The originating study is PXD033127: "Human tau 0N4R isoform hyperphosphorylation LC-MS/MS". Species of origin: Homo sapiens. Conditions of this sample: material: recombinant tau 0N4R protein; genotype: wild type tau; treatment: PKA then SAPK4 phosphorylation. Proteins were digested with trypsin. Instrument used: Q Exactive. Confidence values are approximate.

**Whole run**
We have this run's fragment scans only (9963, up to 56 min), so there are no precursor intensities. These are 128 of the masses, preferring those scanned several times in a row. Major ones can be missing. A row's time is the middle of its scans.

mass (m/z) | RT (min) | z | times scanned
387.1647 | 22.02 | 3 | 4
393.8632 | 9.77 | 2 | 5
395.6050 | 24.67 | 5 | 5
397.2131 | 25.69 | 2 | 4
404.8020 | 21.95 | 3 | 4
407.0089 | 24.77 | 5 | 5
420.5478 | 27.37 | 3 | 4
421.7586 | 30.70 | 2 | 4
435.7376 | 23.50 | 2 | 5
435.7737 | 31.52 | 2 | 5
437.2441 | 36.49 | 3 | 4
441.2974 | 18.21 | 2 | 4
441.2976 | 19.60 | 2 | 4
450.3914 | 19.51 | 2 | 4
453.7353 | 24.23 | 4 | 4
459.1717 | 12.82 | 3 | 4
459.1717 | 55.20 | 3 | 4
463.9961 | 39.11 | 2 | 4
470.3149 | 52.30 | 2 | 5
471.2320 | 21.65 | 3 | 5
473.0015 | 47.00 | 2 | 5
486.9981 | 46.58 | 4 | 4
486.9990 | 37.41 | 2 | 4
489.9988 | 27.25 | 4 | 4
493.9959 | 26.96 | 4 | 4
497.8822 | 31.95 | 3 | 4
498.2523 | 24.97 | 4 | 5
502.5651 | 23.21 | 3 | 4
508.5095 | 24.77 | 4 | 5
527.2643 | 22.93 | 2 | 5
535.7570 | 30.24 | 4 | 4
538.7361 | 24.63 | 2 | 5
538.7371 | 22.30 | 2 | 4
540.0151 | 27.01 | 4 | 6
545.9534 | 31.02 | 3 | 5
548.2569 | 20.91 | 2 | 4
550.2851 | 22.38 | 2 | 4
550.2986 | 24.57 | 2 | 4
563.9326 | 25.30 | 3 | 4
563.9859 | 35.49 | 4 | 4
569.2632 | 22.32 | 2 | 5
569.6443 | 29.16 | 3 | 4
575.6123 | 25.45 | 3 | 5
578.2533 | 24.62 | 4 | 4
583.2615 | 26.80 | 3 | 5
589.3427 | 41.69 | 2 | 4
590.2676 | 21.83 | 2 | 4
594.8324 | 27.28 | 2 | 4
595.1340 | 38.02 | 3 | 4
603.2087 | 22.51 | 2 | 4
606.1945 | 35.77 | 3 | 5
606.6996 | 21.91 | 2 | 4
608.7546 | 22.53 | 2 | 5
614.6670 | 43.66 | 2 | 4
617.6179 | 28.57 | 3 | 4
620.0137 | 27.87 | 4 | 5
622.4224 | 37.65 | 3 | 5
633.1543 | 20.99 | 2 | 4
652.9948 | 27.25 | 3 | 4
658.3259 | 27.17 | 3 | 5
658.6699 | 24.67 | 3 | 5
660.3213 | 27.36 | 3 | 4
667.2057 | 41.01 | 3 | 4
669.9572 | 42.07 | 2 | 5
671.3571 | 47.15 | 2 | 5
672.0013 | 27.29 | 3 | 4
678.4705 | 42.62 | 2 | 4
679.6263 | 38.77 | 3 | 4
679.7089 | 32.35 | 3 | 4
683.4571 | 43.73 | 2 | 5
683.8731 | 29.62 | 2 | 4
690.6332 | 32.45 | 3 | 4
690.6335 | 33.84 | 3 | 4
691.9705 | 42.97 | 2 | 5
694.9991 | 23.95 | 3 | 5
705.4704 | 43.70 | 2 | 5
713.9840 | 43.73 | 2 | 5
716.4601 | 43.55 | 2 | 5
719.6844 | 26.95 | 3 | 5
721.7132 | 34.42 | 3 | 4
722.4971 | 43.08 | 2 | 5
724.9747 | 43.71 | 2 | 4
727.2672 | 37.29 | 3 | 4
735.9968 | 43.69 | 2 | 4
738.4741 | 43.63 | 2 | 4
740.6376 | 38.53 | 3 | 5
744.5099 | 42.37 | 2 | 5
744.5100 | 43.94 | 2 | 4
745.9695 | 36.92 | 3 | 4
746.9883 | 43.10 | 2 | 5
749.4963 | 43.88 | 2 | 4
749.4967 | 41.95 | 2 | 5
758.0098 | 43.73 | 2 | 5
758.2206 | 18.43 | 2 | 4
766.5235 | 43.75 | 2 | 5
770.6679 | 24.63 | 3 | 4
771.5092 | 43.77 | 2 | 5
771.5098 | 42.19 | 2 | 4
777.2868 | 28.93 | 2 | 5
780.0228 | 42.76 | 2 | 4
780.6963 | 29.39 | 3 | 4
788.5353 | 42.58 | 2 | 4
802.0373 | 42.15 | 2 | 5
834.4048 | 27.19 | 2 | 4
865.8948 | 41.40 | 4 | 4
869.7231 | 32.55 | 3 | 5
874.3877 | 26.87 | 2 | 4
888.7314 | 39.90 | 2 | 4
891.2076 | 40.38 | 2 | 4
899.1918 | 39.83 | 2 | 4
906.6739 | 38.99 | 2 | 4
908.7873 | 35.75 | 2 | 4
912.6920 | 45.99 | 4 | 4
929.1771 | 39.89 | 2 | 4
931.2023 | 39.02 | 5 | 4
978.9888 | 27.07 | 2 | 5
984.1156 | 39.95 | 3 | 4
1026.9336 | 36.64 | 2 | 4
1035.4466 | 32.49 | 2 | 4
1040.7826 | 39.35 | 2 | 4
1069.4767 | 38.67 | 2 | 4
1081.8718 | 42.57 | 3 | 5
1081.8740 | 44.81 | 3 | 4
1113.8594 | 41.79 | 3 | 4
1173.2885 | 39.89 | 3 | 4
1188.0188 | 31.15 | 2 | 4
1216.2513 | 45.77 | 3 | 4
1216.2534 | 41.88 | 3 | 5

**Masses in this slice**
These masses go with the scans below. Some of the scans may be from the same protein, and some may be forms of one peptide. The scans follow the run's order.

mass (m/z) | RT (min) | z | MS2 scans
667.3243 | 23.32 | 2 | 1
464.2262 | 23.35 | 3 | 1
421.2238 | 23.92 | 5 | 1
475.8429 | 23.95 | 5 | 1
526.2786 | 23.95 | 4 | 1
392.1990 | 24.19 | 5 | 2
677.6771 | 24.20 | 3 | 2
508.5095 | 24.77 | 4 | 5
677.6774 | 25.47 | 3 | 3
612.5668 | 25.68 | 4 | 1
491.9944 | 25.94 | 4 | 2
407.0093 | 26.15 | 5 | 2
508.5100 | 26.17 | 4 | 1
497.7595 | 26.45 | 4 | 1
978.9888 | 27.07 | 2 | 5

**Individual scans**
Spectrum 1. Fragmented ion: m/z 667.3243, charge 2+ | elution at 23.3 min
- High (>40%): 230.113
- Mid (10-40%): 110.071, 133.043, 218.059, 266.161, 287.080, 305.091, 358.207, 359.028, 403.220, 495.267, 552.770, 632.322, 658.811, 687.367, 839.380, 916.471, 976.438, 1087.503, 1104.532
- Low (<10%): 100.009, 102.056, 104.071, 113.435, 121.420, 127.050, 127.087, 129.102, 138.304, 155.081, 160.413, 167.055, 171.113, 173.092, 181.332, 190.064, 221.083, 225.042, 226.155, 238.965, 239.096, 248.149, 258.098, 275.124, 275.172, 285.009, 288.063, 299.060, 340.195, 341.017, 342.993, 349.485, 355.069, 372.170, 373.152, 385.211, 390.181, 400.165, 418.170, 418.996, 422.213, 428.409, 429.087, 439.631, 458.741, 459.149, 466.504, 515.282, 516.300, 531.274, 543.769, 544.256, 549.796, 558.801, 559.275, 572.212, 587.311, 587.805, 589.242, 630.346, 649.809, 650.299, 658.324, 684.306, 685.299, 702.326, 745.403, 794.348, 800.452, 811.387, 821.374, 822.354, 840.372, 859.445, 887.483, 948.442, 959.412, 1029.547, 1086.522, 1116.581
Peak annotations:
mz,ion
230.113,y3 +PGG
358.207,y4 +K
495.267,y5 +H
632.322,y6 +H
745.403,y7 +I
859.445,y8 +N
916.471,y9 +G
458.741,y9^2+
1029.547,y10 +L
515.282,y10^2+
1116.581,y11 +S
558.801,y11^2+
587.311,y12^2+ +G
218.059,b2 +C[Carbamidomethyl]G
305.091,b3 +S
418.170,b4 +L
589.242,b6 +GN
702.326,b7 +I
839.380,b8 +H
976.438,b9 +H
1104.532,b10 +K
552.770,b10^2+
340.195,y4-18
549.796,y11-18^2+
287.080,b3-18
400.165,b4-18
572.212,b6-17
684.306,b7-18
685.299,b7-17
821.374,b8-18
822.354,b8-17
959.412,b9-17
1086.522,b10-18
1087.503,b10-17
543.769,b10-18^2+
544.256,b10-17^2+
133.043,a1
190.064,a2
390.181,a4
811.387,a8
948.442,a9
658.324,p-18^2+
658.811,p-17^2+
127.087,PG-28 internal
155.081,PG internal
171.113,LG internal
226.155,KP internal
266.161,HK internal
275.124,HH internal
403.220,HHK internal
422.213,GNIH internal
516.300,IHHK internal
110.071,imm H
Peptide: C[Carbamidomethyl]GSLGNIHHKPGG [very strong]
From: Microtubule-associated protein tau (MAPT, P10636)

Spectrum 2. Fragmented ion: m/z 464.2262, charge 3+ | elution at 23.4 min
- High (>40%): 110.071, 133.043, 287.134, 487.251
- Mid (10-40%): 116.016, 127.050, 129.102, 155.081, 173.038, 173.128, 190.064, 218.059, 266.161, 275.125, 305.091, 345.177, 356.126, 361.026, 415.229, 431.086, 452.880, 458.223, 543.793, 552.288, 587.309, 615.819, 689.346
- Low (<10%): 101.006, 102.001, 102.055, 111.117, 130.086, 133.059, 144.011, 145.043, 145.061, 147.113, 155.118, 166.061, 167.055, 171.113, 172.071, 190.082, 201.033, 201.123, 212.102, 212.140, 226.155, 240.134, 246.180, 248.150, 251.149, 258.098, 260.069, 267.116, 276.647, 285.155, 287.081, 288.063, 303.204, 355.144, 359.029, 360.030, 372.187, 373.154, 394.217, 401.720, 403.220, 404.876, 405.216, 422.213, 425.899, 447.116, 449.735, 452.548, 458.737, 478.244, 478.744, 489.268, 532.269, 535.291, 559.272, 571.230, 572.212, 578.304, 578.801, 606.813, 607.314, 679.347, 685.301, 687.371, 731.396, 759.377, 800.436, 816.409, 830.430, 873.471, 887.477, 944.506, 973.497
Compared with scan 1, the neutral mass is about 57.02 Da heavier. Recurring here: that scan's b2 and b3. Shifted by that mass: scan 1's y3 to 287.134 (y4 here), y4 to 415.229 (y5 here), y5 to 552.288 (y6 here), y6 to 689.346 (y7 here), y9 to 973.497 (y10 here).
Peak annotations:
mz,ion
133.059,y2 +GG
190.082,y3 +G
287.134,y4 +P
415.229,y5 +K
552.288,y6 +H
276.647,y6^2+
689.346,y7 +H
345.177,y7^2+
401.720,y8^2+ +I
458.737,y9^2+ +N
973.497,y10 +G
487.251,y10^2+
543.793,y11^2+ +L
587.309,y12^2+ +S
615.819,y13^2+ +G
218.059,b2 +C[Carbamidomethyl]G
305.091,b3 +S
172.071,y3-18
578.304,y12-18^2+
578.801,y12-17^2+
606.813,y13-18^2+
287.081,b3-18
571.230,b6-18
572.212,b6-17
685.301,b7-17
133.043,a1
190.064,a2
458.223,p-18^3+
127.050,GS-18 internal
145.061,GS internal
155.081,PG internal
171.113,LG internal
173.128,SL-28 internal
201.123,SL internal
212.102,PGG internal
226.155,KP internal
251.149,IH internal
266.161,HK internal
275.125,HH internal
285.155,LGN internal
372.187,SLGN internal
403.220,HHK internal
422.213,GNIH internal
110.071,imm H
607.314,y13-18^2+ M+1
Peptide: C[Carbamidomethyl]GSLGNIHHKPGGG [very strong]
From: Microtubule-associated protein tau (MAPT, P10636)

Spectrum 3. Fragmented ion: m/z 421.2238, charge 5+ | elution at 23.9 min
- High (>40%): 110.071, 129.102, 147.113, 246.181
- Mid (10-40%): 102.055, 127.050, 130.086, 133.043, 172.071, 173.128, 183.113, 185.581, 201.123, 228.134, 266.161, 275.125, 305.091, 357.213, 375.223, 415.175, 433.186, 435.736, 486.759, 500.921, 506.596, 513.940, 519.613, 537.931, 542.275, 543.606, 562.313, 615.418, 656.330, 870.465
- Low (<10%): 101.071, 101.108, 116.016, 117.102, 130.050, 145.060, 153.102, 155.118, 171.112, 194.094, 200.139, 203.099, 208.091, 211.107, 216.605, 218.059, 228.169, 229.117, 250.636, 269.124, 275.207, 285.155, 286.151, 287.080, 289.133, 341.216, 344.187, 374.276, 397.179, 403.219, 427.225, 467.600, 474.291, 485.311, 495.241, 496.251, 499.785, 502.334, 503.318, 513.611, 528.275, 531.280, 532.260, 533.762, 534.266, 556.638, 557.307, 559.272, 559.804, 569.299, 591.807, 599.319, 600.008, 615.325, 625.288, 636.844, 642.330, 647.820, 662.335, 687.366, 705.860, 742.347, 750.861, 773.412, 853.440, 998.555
Peak annotations:
mz,ion
147.113,y1 +K
246.181,y2 +V
375.223,y3 +E
474.291,y4 +V
773.412,y8
870.465,y9 +P
435.736,y9^2+
998.555,y10 +K
499.785,y10^2+
636.844,y12^2+ +HH
519.613,y15^3+ +GNI
557.307,y16^3+ +L
289.133,b2 +KC[Carbamidomethyl]
433.186,b4 +GS
500.921,b15^3+
543.606,b16^3+ +Q
129.102,y1-18
130.086,y1-17
228.169,y2-18
357.213,y3-18
853.440,y9-17
427.225,y9-17^2+
559.804,y11-17^2+
415.175,b4-18
208.091,b4-18^2+
101.108,a1
172.071,GGG internal
269.124,PGGG internal
285.155,LGN internal
287.080,C[Carbamidomethyl]GS-18 internal
305.091,C[Carbamidomethyl]GS internal
397.179,PGGGQ internal
403.219,HHK internal
496.251,PGGGQV internal
101.071,imm Q
102.055,imm E
110.071,imm H
133.043,imm C(cam)
Peptide: KC[Carbamidomethyl]GSLGNIHHKPGGGQVEVK [very strong]
From: Microtubule-associated protein tau (MAPT, P10636)

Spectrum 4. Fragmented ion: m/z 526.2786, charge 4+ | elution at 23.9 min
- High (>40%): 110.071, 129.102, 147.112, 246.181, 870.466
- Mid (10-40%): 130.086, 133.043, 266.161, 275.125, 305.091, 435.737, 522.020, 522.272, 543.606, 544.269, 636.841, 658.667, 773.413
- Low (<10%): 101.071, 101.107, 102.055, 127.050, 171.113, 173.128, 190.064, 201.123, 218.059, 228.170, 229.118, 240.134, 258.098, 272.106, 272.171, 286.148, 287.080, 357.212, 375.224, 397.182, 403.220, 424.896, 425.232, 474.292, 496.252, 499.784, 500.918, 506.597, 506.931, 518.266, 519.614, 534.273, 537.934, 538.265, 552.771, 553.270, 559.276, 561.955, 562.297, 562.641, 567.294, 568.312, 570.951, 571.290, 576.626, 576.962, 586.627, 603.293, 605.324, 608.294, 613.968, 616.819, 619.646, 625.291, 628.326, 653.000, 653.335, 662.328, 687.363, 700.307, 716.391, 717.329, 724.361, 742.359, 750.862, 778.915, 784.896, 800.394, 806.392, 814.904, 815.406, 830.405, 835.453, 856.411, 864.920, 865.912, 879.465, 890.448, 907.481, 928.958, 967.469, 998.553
The same neutral mass as scan 3, in a different charge state and at about the same time. The peaks in common include scan 3's y4, y8, y9, y9^2+, y10, y10^2+, y12^2+ and y15^3+.
Peak annotations:
mz,ion
147.112,y1 +K
246.181,y2 +V
375.224,y3 +E
474.292,y4 +V
716.391,y7 +GGQ
773.413,y8 +G
870.466,y9 +P
435.737,y9^2+
998.553,y10 +K
499.784,y10^2+
568.312,y11^2+ +H
636.841,y12^2+ +H
424.896,y12^3+
778.915,y15^2+ +GNI
519.614,y15^3+
835.453,y16^2+ +L
907.481,y18^2+ +GS
605.324,y18^3+
658.667,y19^3+ +C[Carbamidomethyl]
603.293,b6
717.329,b7 +N
830.405,b8 +I
967.469,b9 +H
552.771,b10^2+ +H
616.819,b11^2+ +K
500.918,b15^3+
814.904,b16^2+ +Q
543.606,b16^3+
576.626,b17^3+ +V
928.958,b18^2+ +E
619.646,b18^3+
129.102,y1-18
130.086,y1-17
228.170,y2-18
357.212,y3-18
628.326,y12-17^2+
272.106,b2-17
700.307,b7-17
608.294,b11-17^2+
742.359,b15-17^2+
806.392,b16-17^2+
101.107,a1
522.020,p-17^4+
171.113,LG internal
173.128,SL-28 internal
190.064,C[Carbamidomethyl]G-28 internal
201.123,SL internal
218.059,C[Carbamidomethyl]G internal
229.118,VE internal
266.161,HK internal
275.125,HH internal
287.080,C[Carbamidomethyl]GS-18 internal
305.091,C[Carbamidomethyl]GS internal
397.182,PGGGQ internal
403.220,HHK internal
496.252,PGGGQV internal
101.071,imm Q
102.055,imm E
110.071,imm H
133.043,imm C(cam)
425.232,y12^3+ M+1
522.272,p-17^4+ M+1
553.270,b10^2+ M+1
576.962,b17^3+ M+1
815.406,b16^2+ M+1
Peptide: KC[Carbamidomethyl]GSLGNIHHKPGGGQVEVK [very strong]
From: Microtubule-associated protein tau (MAPT, P10636)

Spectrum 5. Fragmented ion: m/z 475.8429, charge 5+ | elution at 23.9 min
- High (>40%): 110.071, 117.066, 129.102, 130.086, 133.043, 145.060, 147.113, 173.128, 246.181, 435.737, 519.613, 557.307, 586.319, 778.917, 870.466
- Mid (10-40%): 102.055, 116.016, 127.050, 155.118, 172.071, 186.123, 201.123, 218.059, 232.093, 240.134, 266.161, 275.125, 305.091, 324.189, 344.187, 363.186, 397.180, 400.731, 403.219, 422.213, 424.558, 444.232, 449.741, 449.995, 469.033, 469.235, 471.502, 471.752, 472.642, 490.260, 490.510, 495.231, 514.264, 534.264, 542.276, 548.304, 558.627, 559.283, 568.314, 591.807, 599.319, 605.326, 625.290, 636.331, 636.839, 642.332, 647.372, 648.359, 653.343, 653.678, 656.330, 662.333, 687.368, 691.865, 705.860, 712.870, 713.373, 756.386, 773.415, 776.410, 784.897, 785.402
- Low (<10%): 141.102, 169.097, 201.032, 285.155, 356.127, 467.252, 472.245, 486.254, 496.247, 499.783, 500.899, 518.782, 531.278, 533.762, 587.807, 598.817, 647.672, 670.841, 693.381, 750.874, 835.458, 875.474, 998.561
Peak annotations:
mz,ion
147.113,y1 +K
363.186,y3 +SE
548.304,y4 +K[Carbamidomethyl]
647.372,y5 +V
324.189,y5^2+
776.410,y6 +E
875.474,y7 +V
587.807,y11^2+
636.331,y12^2+ +P
424.558,y12^3+
467.252,y13^3+ +K
558.627,y15^3+ +HH
653.343,y18^3+ +GNI
218.059,b2 +C[Carbamidomethyl]G
305.091,b3 +S
129.102,y1-18
130.086,y1-17
531.278,y4-17
691.865,y13-17^2+
133.043,a1
472.245,p-18^5+
172.071,GGG internal
285.155,LGN internal
397.180,PGGGQ internal
403.219,HHK internal
422.213,GNIH internal
496.247,PGGGQV internal
102.055,imm E
110.071,imm H
653.678,y18^3+ M+1
Peptide: C[Carbamidomethyl]GSLGNIHHKPGGGQVEVK[Carbamidomethyl]SEK [moderate]
From: Microtubule-associated protein tau (MAPT, P10636), if the peptide is right

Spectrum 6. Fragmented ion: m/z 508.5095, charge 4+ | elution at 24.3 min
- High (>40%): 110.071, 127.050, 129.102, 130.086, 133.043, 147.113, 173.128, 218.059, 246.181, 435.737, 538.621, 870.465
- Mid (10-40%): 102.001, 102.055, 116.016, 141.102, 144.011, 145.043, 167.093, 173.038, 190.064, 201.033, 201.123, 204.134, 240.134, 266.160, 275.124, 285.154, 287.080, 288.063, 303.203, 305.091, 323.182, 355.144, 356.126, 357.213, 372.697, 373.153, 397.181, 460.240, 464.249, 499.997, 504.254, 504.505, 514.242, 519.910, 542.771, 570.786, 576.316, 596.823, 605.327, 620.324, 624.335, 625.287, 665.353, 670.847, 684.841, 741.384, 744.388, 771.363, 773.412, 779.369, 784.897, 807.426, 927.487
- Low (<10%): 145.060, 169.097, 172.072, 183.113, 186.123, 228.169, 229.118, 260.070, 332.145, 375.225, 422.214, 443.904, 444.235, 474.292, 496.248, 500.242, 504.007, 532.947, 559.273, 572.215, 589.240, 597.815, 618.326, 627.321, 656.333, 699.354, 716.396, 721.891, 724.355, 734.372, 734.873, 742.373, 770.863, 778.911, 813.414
Peak annotations:
mz,ion
147.113,y1 +K
246.181,y2 +V
375.225,y3 +E
474.292,y4 +V
716.396,y7 +GGQ
773.412,y8 +G
870.465,y9 +P
435.737,y9^2+
596.823,y11^2+ +H[Carbamidomethyl]K
665.353,y12^2+ +H
443.904,y12^3+
721.891,y13^2+ +I
778.911,y14^2+ +N
807.426,y15^2+ +G
538.621,y15^3+
576.316,y16^3+ +L
605.327,y17^3+ +S
624.335,y18^3+ +G
218.059,b2 +C[Carbamidomethyl]G
305.091,b3 +S
589.240,b6 +LGN
779.369,b15^2+
519.910,b15^3+
129.102,y1-18
130.086,y1-17
228.169,y2-18
357.213,y3-18
927.487,y18-17^2+
287.080,b3-18
572.215,b6-17
770.863,b15-17^2+
133.043,a1
190.064,a2
504.007,p-18^4+
504.254,p-17^4+
127.050,GS-18 internal
145.060,GS internal
172.072,GN internal
173.128,SL-28 internal
183.113,SL-18 internal
201.123,SL internal
229.118,VE internal
285.154,LGN internal
323.182,H[Carbamidomethyl]K internal
332.145,HH[Carbamidomethyl] internal
397.181,PGGGQ internal
422.214,GNIH internal
460.240,HH[Carbamidomethyl]K internal
496.248,PGGGQV internal
559.273,NIHH[Carbamidomethyl] internal
102.055,imm E
110.071,imm H
444.235,y12^3+ M+1
504.505,p-17^4+ M+1
771.363,b15-17^2+ M+1
Peptide: C[Carbamidomethyl]GSLGNIHH[Carbamidomethyl]KPGGGQVEVK [weak]; C[Carbamidomethyl]GSLGNIHHK[Carbamidomethyl]PGGGQVEVK [very weak]; C[Carbamidomethyl]GSLGNIH[Carbamidomethyl]HKPGGGQVEVK [very weak]
From: Microtubule-associated protein tau (MAPT, P10636), if the peptide is right

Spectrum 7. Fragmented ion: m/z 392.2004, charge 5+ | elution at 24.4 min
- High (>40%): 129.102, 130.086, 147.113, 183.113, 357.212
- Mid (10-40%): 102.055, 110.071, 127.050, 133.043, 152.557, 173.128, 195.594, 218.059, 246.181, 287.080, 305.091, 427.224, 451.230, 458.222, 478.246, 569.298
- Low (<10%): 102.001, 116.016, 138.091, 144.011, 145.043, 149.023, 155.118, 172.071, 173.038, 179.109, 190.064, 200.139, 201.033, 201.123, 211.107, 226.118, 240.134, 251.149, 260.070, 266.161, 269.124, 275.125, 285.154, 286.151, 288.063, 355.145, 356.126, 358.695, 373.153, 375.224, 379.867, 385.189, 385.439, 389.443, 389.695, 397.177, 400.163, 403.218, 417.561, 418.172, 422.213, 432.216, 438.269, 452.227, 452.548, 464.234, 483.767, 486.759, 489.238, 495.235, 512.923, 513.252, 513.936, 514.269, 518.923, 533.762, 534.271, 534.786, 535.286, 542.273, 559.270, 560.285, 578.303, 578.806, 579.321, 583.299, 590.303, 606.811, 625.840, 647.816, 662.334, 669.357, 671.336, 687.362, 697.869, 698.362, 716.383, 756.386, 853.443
Peak annotations: -
Peptide: none found

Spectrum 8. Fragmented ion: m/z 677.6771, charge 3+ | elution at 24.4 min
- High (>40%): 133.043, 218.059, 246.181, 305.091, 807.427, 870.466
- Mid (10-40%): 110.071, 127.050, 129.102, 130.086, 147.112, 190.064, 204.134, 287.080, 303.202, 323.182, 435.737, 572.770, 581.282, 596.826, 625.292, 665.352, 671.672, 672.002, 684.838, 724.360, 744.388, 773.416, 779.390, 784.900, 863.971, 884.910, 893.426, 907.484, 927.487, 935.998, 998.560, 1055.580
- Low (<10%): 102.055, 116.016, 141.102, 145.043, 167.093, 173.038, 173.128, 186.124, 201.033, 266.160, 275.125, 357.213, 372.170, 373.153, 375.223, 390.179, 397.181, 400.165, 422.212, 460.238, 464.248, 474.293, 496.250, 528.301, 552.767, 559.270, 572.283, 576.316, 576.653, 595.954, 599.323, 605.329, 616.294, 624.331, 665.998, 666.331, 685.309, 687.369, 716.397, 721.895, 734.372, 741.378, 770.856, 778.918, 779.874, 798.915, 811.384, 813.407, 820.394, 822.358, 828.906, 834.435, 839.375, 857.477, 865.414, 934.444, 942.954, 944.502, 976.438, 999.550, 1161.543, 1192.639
Peak annotations:
mz,ion
147.112,y1 +K
246.181,y2 +V
375.223,y3 +E
474.293,y4 +V
716.397,y7 +GGQ
773.416,y8 +G
870.466,y9 +P
435.737,y9^2+
1055.580,y10 +K[Carbamidomethyl]
528.301,y10^2+
1192.639,y11 +H
596.826,y11^2+
665.352,y12^2+ +H
721.895,y13^2+ +I
778.918,y14^2+ +N
807.427,y15^2+ +G
863.971,y16^2+ +L
576.316,y16^3+
907.484,y17^2+ +S
605.329,y17^3+
935.998,y18^2+ +G
624.331,y18^3+
218.059,b2 +C[Carbamidomethyl]G
305.091,b3 +S
839.375,b8
976.438,b9 +H
1161.543,b10 +K[Carbamidomethyl]
581.282,b10^2+
828.906,b16^2+
893.426,b17^2+ +E
942.954,b18^2+ +V
129.102,y1-18
130.086,y1-17
357.213,y3-18
798.915,y15-17^2+
927.487,y18-17^2+
287.080,b3-18
400.165,b4-18
822.358,b8-17
572.283,b10-18^2+
572.770,b10-17^2+
770.856,b15-17^2+
820.394,b16-17^2+
884.910,b17-17^2+
934.444,b18-17^2+
133.043,a1
190.064,a2
811.384,a8
671.672,p-18^3+
672.002,p-17^3+
275.125,HH internal
323.182,HK[Carbamidomethyl] internal
397.181,PGGGQ internal
422.212,GNIH internal
460.238,HHK[Carbamidomethyl] internal
496.250,PGGGQV internal
102.055,imm E
110.071,imm H
576.653,y16^3+ M+1
Peptide: C[Carbamidomethyl]GSLGNIHHK[Carbamidomethyl]PGGGQVEVK [weak]; C[Carbamidomethyl]GSLGNIHH[Carbamidomethyl]KPGGGQVEVK [very weak]
From: Microtubule-associated protein tau (MAPT, P10636), if the peptide is right

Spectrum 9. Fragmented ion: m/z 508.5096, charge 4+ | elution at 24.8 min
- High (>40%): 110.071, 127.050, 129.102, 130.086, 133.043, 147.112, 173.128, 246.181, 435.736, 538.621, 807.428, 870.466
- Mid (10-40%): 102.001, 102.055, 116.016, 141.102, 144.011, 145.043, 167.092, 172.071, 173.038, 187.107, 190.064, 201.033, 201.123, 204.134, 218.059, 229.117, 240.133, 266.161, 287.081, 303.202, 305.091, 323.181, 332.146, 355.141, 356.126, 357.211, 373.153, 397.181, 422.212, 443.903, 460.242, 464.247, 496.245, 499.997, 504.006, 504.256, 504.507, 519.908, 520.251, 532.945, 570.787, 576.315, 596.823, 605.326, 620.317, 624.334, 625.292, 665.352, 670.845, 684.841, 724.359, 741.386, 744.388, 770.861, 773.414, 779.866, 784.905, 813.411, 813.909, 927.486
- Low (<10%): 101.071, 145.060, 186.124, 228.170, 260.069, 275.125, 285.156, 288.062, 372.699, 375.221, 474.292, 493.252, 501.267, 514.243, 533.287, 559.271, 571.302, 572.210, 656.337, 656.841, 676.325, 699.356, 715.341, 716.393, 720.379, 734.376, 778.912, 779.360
Peak annotations:
mz,ion
147.112,y1 +K
246.181,y2 +V
375.221,y3 +E
474.292,y4 +V
716.393,y7 +GGQ
773.414,y8 +G
870.466,y9 +P
435.736,y9^2+
596.823,y11^2+ +H[Carbamidomethyl]K
665.352,y12^2+ +H
443.903,y12^3+
778.912,y14^2+ +NI
807.428,y15^2+ +G
538.621,y15^3+
576.315,y16^3+ +L
605.326,y17^3+ +S
624.334,y18^3+ +G
218.059,b2 +C[Carbamidomethyl]G
305.091,b3 +S
715.341,b14^2+
779.360,b15^2+ +Q
129.102,y1-18
130.086,y1-17
228.170,y2-18
357.211,y3-18
656.841,y12-17^2+
927.486,y18-17^2+
287.081,b3-18
572.210,b6-17
770.861,b15-17^2+
133.043,a1
190.064,a2
504.006,p-18^4+
504.256,p-17^4+
127.050,GS-18 internal
145.060,GS internal
172.071,GN internal
173.128,SL-28 internal
201.123,SL internal
229.117,VE internal
285.156,LGN internal
323.181,H[Carbamidomethyl]K internal
332.146,HH[Carbamidomethyl] internal
397.181,PGGGQ internal
422.212,GNIH internal
460.242,HH[Carbamidomethyl]K internal
559.271,NIHH[Carbamidomethyl] internal
101.071,imm Q
102.055,imm E
110.071,imm H
504.507,p-17^4+ M+1
779.866,b15^2+ M+1
Peptide: C[Carbamidomethyl]GSLGNIHH[Carbamidomethyl]KPGGGQVEVK [weak]; C[Carbamidomethyl]GSLGNIHHK[Carbamidomethyl]PGGGQVEVK [very weak]; C[Carbamidomethyl]GSLGNIH[Carbamidomethyl]HKPGGGQVEVK [very weak]
From: Microtubule-associated protein tau (MAPT, P10636), if the peptide is right

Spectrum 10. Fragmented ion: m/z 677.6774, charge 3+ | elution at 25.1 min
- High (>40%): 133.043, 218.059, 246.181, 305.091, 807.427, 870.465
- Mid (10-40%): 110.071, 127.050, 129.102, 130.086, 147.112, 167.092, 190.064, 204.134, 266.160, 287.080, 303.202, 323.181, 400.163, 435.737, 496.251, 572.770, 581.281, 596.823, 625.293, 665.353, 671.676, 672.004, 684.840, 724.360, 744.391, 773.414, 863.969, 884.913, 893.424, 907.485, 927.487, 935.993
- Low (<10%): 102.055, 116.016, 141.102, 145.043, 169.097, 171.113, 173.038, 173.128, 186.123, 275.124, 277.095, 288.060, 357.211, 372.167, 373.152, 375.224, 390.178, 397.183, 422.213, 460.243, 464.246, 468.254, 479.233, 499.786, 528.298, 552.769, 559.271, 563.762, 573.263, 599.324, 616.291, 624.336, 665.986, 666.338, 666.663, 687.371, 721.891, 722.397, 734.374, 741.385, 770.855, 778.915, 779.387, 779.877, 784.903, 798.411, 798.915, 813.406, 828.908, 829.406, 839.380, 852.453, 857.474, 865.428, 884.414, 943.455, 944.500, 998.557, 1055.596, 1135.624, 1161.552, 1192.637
Compared with scan 3, this peptide measures about 71.07 Da lighter. Recurring here: scan 3's y1, y2, y3, y8, y9, y9^2+, y10 and y10^2+. Moved by the same mass: that scan's b2 to 218.059.
Peak annotations:
mz,ion
147.112,y1 +K
246.181,y2 +V
375.224,y3 +E
773.414,y8
870.465,y9 +P
435.737,y9^2+
998.557,y10 +K
499.786,y10^2+
1192.637,y11 +H[Carbamidomethyl]
596.823,y11^2+
665.353,y12^2+ +H
721.891,y13^2+ +I
778.915,y14^2+ +N
807.427,y15^2+ +G
863.969,y16^2+ +L
907.485,y17^2+ +S
935.993,y18^2+ +G
624.336,y18^3+
218.059,b2 +C[Carbamidomethyl]G
305.091,b3 +S
839.380,b8
1161.552,b10 +H[Carbamidomethyl]K
581.281,b10^2+
828.908,b16^2+
893.424,b17^2+ +E
129.102,y1-18
130.086,y1-17
357.211,y3-18
852.453,y9-18
798.915,y15-17^2+
927.487,y18-17^2+
287.080,b3-18
400.163,b4-18
572.770,b10-17^2+
770.855,b15-17^2+
884.414,b17-18^2+
884.913,b17-17^2+
133.043,a1
190.064,a2
277.095,a3
671.676,p-18^3+
672.004,p-17^3+
171.113,LG internal
323.181,H[Carbamidomethyl]K internal
397.183,PGGGQ internal
422.213,GNIH internal
460.243,HH[Carbamidomethyl]K internal
496.251,PGGGQV internal
559.271,NIHH[Carbamidomethyl] internal
102.055,imm E
110.071,imm H
722.397,y13^2+ M+1
829.406,b16^2+ M+1
Peptide: C[Carbamidomethyl]GSLGNIHH[Carbamidomethyl]KPGGGQVEVK [moderate]; C[Carbamidomethyl]GSLGNIHHK[Carbamidomethyl]PGGGQVEVK [very weak]
From: Microtubule-associated protein tau (MAPT, P10636), if the peptide is right

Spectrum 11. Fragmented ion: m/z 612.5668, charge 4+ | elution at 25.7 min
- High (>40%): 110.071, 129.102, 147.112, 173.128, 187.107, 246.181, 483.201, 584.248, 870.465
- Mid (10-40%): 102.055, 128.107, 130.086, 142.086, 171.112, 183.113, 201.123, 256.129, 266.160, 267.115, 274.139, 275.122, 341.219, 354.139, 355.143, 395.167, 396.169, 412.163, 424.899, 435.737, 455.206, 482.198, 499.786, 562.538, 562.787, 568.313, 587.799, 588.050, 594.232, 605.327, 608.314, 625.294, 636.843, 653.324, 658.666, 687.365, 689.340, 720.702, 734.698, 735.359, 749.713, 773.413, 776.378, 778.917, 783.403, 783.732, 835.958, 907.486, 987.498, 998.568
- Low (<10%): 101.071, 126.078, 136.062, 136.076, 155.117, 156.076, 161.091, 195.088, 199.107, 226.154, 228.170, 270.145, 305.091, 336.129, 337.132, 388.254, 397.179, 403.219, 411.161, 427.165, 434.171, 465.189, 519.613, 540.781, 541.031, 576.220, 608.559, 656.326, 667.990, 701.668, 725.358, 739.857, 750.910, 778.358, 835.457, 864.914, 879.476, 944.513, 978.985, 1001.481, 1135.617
Compared with scan 4, the neutral mass is about 345.15 Da heavier. Shared peaks include that scan's y11^2+, y12^2+, y12^3+, y15^2+, y15^3+, y16^2+, y18^2+ and y18^3+. Moved by the same mass, divided by the ion's charge: scan 4's b18^3+ to 734.698 (b21^3+ here).
Peak annotations:
mz,ion
147.112,y1 +K
246.181,y2 +V
773.413,y8
870.465,y9 +P
435.737,y9^2+
998.568,y10 +K
499.786,y10^2+
1135.617,y11 +H
568.313,y11^2+
636.843,y12^2+ +H
424.899,y12^3+
778.917,y15^2+ +GNI
519.613,y15^3+
835.457,y16^2+ +L
907.486,y18^2+ +GS
605.327,y18^3+
720.702,y20^3+ +K[Carboxymethyl]C[Carbamidomethyl]
540.781,y20^4+
749.713,y21^3+ +S
562.538,y21^4+
783.403,y22^3+ +T
587.799,y22^4+
201.123,b2 +VT
734.698,b21^3+
129.102,y1-18
130.086,y1-17
228.170,y2-18
183.113,b2-18
270.145,b3-18
173.128,a2
608.314,p-17^4+
171.112,LG internal
226.154,KP internal
256.129,SK[Carboxymethyl]-18 internal
266.160,HK internal
274.139,SK[Carboxymethyl] internal
305.091,C[Carbamidomethyl]GS internal
397.179,PGGGQ internal
403.219,HHK internal
434.171,SK[Carboxymethyl]C[Carbamidomethyl] internal
101.071,imm Q
102.055,imm E
110.071,imm H
541.031,y20^4+ M+1
562.787,y21^4+ M+1
588.050,y22^4+ M+1
783.732,y22^3+ M+1
835.958,y16^2+ M+1
Peptide: VTSK[Carboxymethyl]C[Carbamidomethyl]GSLGNIHHKPGGGQVEVK [moderate]
From: Microtubule-associated protein tau (MAPT, P10636), if the peptide is right

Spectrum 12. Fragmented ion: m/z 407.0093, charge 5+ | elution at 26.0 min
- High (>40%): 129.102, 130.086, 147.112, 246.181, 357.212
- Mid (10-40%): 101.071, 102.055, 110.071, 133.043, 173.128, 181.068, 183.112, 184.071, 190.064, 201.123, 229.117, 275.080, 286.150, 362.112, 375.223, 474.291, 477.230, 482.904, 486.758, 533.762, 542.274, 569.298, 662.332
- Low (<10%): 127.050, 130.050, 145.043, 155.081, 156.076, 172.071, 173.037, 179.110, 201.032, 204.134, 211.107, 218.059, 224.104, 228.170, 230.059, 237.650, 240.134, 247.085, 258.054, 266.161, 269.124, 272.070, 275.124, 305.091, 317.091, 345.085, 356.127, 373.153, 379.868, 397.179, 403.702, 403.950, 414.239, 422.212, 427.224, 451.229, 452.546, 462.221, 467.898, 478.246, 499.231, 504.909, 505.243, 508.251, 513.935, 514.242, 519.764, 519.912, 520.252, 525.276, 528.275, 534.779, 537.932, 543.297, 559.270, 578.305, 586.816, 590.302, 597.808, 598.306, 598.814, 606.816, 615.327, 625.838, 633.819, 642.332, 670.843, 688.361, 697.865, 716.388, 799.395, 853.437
Relative to scan 3, the neutral mass is about 71.07 Da lighter. Shared peaks include scan 3's y1, y2, y3 and y4. Moved by the same mass, divided by the ion's charge: scan 3's b2 to 218.059 (b1 here), b4 to 362.112 (b3 here), b15^3+ to 477.230 (b14^3+ here), b16^3+ to 519.912 (b15^3+ here).
Peak annotations:
mz,ion
147.112,y1 +K
246.181,y2 +V
375.223,y3 +E
474.291,y4 +V
237.650,y4^2+
716.388,y7 +GGQ
218.059,b1 +[Carbamidomethyl]-C[Carbamidomethyl]
275.080,b2 +G
362.112,b3 +S
477.230,b14^3+
519.912,b15^3+ +Q
129.102,y1-18
130.086,y1-17
228.170,y2-18
357.212,y3-18
179.110,y3-18^2+
853.437,y9-17
427.224,y9-17^2+
190.064,a1
247.085,a2
155.081,PG internal
172.071,GN internal
173.128,SL-28 internal
183.112,SL-18 internal
201.123,SL internal
211.107,VE-18 internal
229.117,VE internal
266.161,HK internal
269.124,PGGG internal
275.124,HH internal
422.212,GNIH internal
101.071,imm Q
102.055,imm E
110.071,imm H
133.043,imm C(cam)
Peptide: [Carbamidomethyl]-C[Carbamidomethyl]GSLGNIHHKPGGGQVEVK [strong]
From: Microtubule-associated protein tau (MAPT, P10636)

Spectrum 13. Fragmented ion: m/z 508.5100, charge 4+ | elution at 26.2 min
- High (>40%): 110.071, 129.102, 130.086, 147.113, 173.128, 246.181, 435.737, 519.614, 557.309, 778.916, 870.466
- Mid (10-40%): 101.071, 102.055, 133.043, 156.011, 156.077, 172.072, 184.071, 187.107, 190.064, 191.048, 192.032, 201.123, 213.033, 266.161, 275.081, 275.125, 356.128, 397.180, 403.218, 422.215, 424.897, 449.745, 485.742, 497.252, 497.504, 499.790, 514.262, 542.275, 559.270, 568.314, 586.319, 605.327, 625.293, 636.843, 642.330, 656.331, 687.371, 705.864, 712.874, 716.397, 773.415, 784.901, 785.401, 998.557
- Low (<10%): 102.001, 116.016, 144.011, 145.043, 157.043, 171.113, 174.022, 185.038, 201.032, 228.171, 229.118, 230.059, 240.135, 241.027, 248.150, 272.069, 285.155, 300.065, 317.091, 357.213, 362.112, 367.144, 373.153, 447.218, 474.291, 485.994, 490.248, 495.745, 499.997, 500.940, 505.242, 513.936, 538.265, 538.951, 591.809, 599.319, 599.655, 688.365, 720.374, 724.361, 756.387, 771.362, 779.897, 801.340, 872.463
The same neutral mass as scan 12, in a different charge state and at about the same time. The peaks in common include that scan's b2, b3, y1, y2, y4 and y7.
Peak annotations:
mz,ion
147.113,y1 +K
246.181,y2 +V
474.291,y4 +VE
716.397,y7 +GGQ
773.415,y8 +G
870.466,y9 +P
435.737,y9^2+
998.557,y10 +K
568.314,y11^2+ +H
636.843,y12^2+ +H
424.897,y12^3+
778.916,y15^2+ +GNI
519.614,y15^3+
557.309,y16^3+ +L
586.319,y17^3+ +S
605.327,y18^3+ +G
275.081,b2 +[Carbamidomethyl]-C[Carbamidomethyl]G
362.112,b3 +S
129.102,y1-18
130.086,y1-17
228.171,y2-18
357.213,y3-18
756.387,y8-17
190.064,a1
171.113,LG internal
172.072,GN internal
173.128,SL-28 internal
201.123,SL internal
229.118,VE internal
266.161,HK internal
275.125,HH internal
285.155,LGN internal
397.180,PGGGQ internal
403.218,HHK internal
422.215,GNIH internal
101.071,imm Q
102.055,imm E
110.071,imm H
133.043,imm C(cam)
Peptide: [Carbamidomethyl]-C[Carbamidomethyl]GSLGNIHHKPGGGQVEVK [strong]
From: Microtubule-associated protein tau (MAPT, P10636)

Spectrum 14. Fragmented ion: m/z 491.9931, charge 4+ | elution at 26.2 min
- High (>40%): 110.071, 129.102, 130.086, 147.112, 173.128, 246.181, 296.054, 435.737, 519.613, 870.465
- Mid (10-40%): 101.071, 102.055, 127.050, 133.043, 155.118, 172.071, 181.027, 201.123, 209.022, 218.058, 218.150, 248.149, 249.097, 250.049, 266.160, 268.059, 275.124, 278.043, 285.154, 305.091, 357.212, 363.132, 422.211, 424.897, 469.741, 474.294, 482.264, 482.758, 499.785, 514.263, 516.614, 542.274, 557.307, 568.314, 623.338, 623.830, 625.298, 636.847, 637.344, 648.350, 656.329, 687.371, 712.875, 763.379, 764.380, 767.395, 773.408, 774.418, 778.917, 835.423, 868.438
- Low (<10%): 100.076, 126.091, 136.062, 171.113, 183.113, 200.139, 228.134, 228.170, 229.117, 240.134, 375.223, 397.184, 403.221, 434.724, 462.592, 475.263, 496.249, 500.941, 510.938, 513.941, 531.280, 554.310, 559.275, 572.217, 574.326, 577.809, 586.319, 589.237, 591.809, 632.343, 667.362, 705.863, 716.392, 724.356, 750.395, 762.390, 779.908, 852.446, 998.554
Against scan 12, this peptide measures about 66.07 Da lighter. Recurring here: that scan's y1, y2, y3, y4 and y7.
Peak annotations:
mz,ion
147.112,y1 +K
246.181,y2 +V
375.223,y3 +E
474.294,y4 +V
716.392,y7 +GGQ
773.408,y8 +G
870.465,y9 +P
435.737,y9^2+
998.554,y10 +K
499.785,y10^2+
568.314,y11^2+ +H
636.847,y12^2+ +H
424.897,y12^3+
462.592,y13^3+ +I
778.917,y15^2+ +GN
519.613,y15^3+
557.307,y16^3+ +L
586.319,y17^3+ +S
209.022,b2 +C[Trioxidation]G
296.054,b3 +S
129.102,y1-18
130.086,y1-17
228.170,y2-18
357.212,y3-18
278.043,b3-18
181.027,a2
268.059,a3
171.113,LG internal
172.071,GN internal
173.128,SL-28 internal
183.113,SL-18 internal
200.139,NI-28 internal
201.123,SL internal
228.134,NI internal
229.117,VE internal
266.160,HK internal
275.124,HH internal
285.154,LGN internal
397.184,PGGGQ internal
403.221,HHK internal
422.211,GNIH internal
496.249,PGGGQV internal
101.071,imm Q
102.055,imm E
110.071,imm H
637.344,y12^2+ M+1
Peptide: C[Trioxidation]GSLGNIHHKPGGGQVEVK [strong]
From: Microtubule-associated protein tau (MAPT, P10636)

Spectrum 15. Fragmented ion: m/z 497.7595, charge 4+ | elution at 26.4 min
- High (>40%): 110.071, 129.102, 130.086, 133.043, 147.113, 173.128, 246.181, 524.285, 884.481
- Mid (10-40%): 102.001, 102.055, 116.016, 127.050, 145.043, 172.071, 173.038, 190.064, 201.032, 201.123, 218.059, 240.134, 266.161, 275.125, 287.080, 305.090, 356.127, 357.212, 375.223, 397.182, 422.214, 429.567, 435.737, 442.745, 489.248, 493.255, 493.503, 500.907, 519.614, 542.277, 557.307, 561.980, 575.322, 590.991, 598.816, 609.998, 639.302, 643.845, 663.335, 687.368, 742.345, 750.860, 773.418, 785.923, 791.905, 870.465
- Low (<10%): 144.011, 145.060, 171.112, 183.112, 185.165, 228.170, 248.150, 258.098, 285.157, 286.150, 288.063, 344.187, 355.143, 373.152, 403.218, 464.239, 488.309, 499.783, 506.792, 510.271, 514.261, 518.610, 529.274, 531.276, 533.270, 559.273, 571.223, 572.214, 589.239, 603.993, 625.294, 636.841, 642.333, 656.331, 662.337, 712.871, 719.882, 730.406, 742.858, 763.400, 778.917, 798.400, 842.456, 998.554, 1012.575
Peak annotations:
mz,ion
147.113,y1 +K
246.181,y2 +V
488.309,y4 +VE[Methyl]
730.406,y7 +GGQ
884.481,y9 +PG
442.745,y9^2+
1012.575,y10 +K
506.792,y10^2+
575.322,y11^2+ +H
643.845,y12^2+ +H
429.567,y12^3+
785.923,y15^2+ +GNI
524.285,y15^3+
561.980,y16^3+ +L
590.991,y17^3+ +S
609.998,y18^3+ +G
218.059,b2 +C[Carbamidomethyl]G
305.090,b3 +S
589.239,b6 +LGN
750.860,b15^2+
500.907,b15^3+
129.102,y1-18
130.086,y1-17
228.170,y2-18
287.080,b3-18
571.223,b6-18
572.214,b6-17
742.345,b15-17^2+
133.043,a1
190.064,a2
493.255,p-18^4+
493.503,p-17^4+
127.050,GS-18 internal
145.060,GS internal
171.112,LG internal
172.071,GN internal
173.128,SL-28 internal
183.112,SL-18 internal
201.123,SL internal
266.161,HK internal
275.125,HH internal
285.157,LGN internal
397.182,PGGGQ internal
403.218,HHK internal
422.214,GNIH internal
110.071,imm H
Peptide: C[Carbamidomethyl]GSLGNIHHKPGGGQVE[Methyl]VK [very weak]; C[Carbamidomethyl]GSLGNIHHK[Methyl]PGGGQVEVK [very weak]
From: Microtubule-associated protein tau (MAPT, P10636), if the peptide is right

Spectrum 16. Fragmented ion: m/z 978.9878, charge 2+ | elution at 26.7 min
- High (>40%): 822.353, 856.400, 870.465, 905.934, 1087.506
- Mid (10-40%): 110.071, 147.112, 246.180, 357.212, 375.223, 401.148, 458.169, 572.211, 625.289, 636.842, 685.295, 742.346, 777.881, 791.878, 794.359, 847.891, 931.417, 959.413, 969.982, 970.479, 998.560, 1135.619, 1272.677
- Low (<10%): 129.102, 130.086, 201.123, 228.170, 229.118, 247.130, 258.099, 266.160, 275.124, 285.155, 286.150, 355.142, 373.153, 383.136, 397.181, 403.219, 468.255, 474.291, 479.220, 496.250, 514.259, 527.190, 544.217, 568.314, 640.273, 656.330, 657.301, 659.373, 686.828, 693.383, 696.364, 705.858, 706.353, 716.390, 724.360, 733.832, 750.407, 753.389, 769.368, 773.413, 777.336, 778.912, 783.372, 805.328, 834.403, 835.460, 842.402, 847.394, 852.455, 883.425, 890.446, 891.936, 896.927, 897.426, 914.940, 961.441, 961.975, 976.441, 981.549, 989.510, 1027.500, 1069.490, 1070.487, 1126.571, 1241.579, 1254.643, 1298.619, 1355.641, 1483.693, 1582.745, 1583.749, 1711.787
Compared with scan 12, the neutral mass is about 74.05 Da lighter. The peaks in common include that scan's y1, y2, y3, y4 and y7.
Peak annotations:
mz,ion
147.112,y1 +K
246.180,y2 +V
375.223,y3 +E
474.291,y4 +V
659.373,y6 +GQ
716.390,y7 +G
773.413,y8 +G
870.465,y9 +P
998.560,y10 +K
1135.619,y11 +H
568.314,y11^2+
1272.677,y12 +H
636.842,y12^2+
693.383,y13^2+ +I
750.407,y14^2+ +N
778.912,y15^2+ +G
835.460,y16^2+ +L
401.148,b4
458.169,b5 +G
572.211,b6 +N
685.295,b7 +I
822.353,b8 +H
959.413,b9 +H
1087.506,b10 +K
1241.579,b12 +PG
1483.693,b15 +GGQ
742.346,b15^2+
1582.745,b16 +V
791.878,b16^2+
1711.787,b17 +E
856.400,b17^2+
905.934,b18^2+ +V
129.102,y1-18
130.086,y1-17
228.170,y2-18
357.212,y3-18
852.455,y9-18
383.136,b4-18
805.328,b8-17
1069.490,b10-18
1070.487,b10-17
733.832,b15-17^2+
783.372,b16-17^2+
847.394,b17-18^2+
847.891,b17-17^2+
896.927,b18-18^2+
897.426,b18-17^2+
373.153,a4
544.217,a6
657.301,a7
794.359,a8
931.417,a9
969.982,p-18^2+
970.479,p-17^2+
201.123,SL internal
229.118,VE internal
247.130,HH-28 internal
266.160,HK internal
275.124,HH internal
285.155,LGN internal
397.181,PGGGQ internal
403.219,HHK internal
496.250,PGGGQV internal
110.071,imm H
1583.749,b16 M+1
Peptide: C[Pyro-carbamidomethyl]GSLGNIHHKPGGGQVEVK [moderate]
From: Microtubule-associated protein tau (MAPT, P10636), if the peptide is right

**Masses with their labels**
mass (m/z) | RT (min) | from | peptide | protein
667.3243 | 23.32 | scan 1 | C[Carbamidomethyl]GSLGNIHHKPGG | MAPT
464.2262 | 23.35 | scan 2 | C[Carbamidomethyl]GSLGNIHHKPGGG | MAPT
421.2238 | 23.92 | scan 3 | KC[Carbamidomethyl]GSLGNIHHKPGGGQVEVK | MAPT
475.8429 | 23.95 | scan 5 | C[Carbamidomethyl]GSLGNIHHKPGGGQVEVK[Carbamidomethyl]SEK (uncertain) | MAPT, if the peptide is right
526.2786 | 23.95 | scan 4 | KC[Carbamidomethyl]GSLGNIHHKPGGGQVEVK | MAPT
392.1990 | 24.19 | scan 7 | unlabelled | -
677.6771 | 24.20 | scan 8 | C[Carbamidomethyl]GSLGNIHHK[Carbamidomethyl]PGGGQVEVK (only a guess) | MAPT, if the peptide is right
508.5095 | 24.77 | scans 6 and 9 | C[Carbamidomethyl]GSLGNIHH[Carbamidomethyl]KPGGGQVEVK (only a guess) | MAPT, if the peptide is right
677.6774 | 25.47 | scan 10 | C[Carbamidomethyl]GSLGNIHH[Carbamidomethyl]KPGGGQVEVK (uncertain) | MAPT, if the peptide is right
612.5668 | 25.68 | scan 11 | VTSK[Carboxymethyl]C[Carbamidomethyl]GSLGNIHHKPGGGQVEVK (uncertain) | MAPT, if the peptide is right
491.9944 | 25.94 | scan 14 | C[Trioxidation]GSLGNIHHKPGGGQVEVK | MAPT
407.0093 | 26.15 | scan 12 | [Carbamidomethyl]-C[Carbamidomethyl]GSLGNIHHKPGGGQVEVK | MAPT
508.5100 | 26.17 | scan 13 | [Carbamidomethyl]-C[Carbamidomethyl]GSLGNIHHKPGGGQVEVK | MAPT
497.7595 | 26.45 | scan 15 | C[Carbamidomethyl]GSLGNIHHKPGGGQVE[Methyl]VK (only a guess) | MAPT, if the peptide is right
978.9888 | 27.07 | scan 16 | C[Pyro-carbamidomethyl]GSLGNIHHKPGGGQVEVK (uncertain) | MAPT, if the peptide is right

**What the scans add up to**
- Scans 1, 2, 3, 4, 12, 13 and 14: 4 peptides of Microtubule-associated protein tau (MAPT, P10636). These scans cover residues 638-657 of its 758 residues. Scans 5, 6, 8, 9, 10, 11, 15 and 16 may belong here too.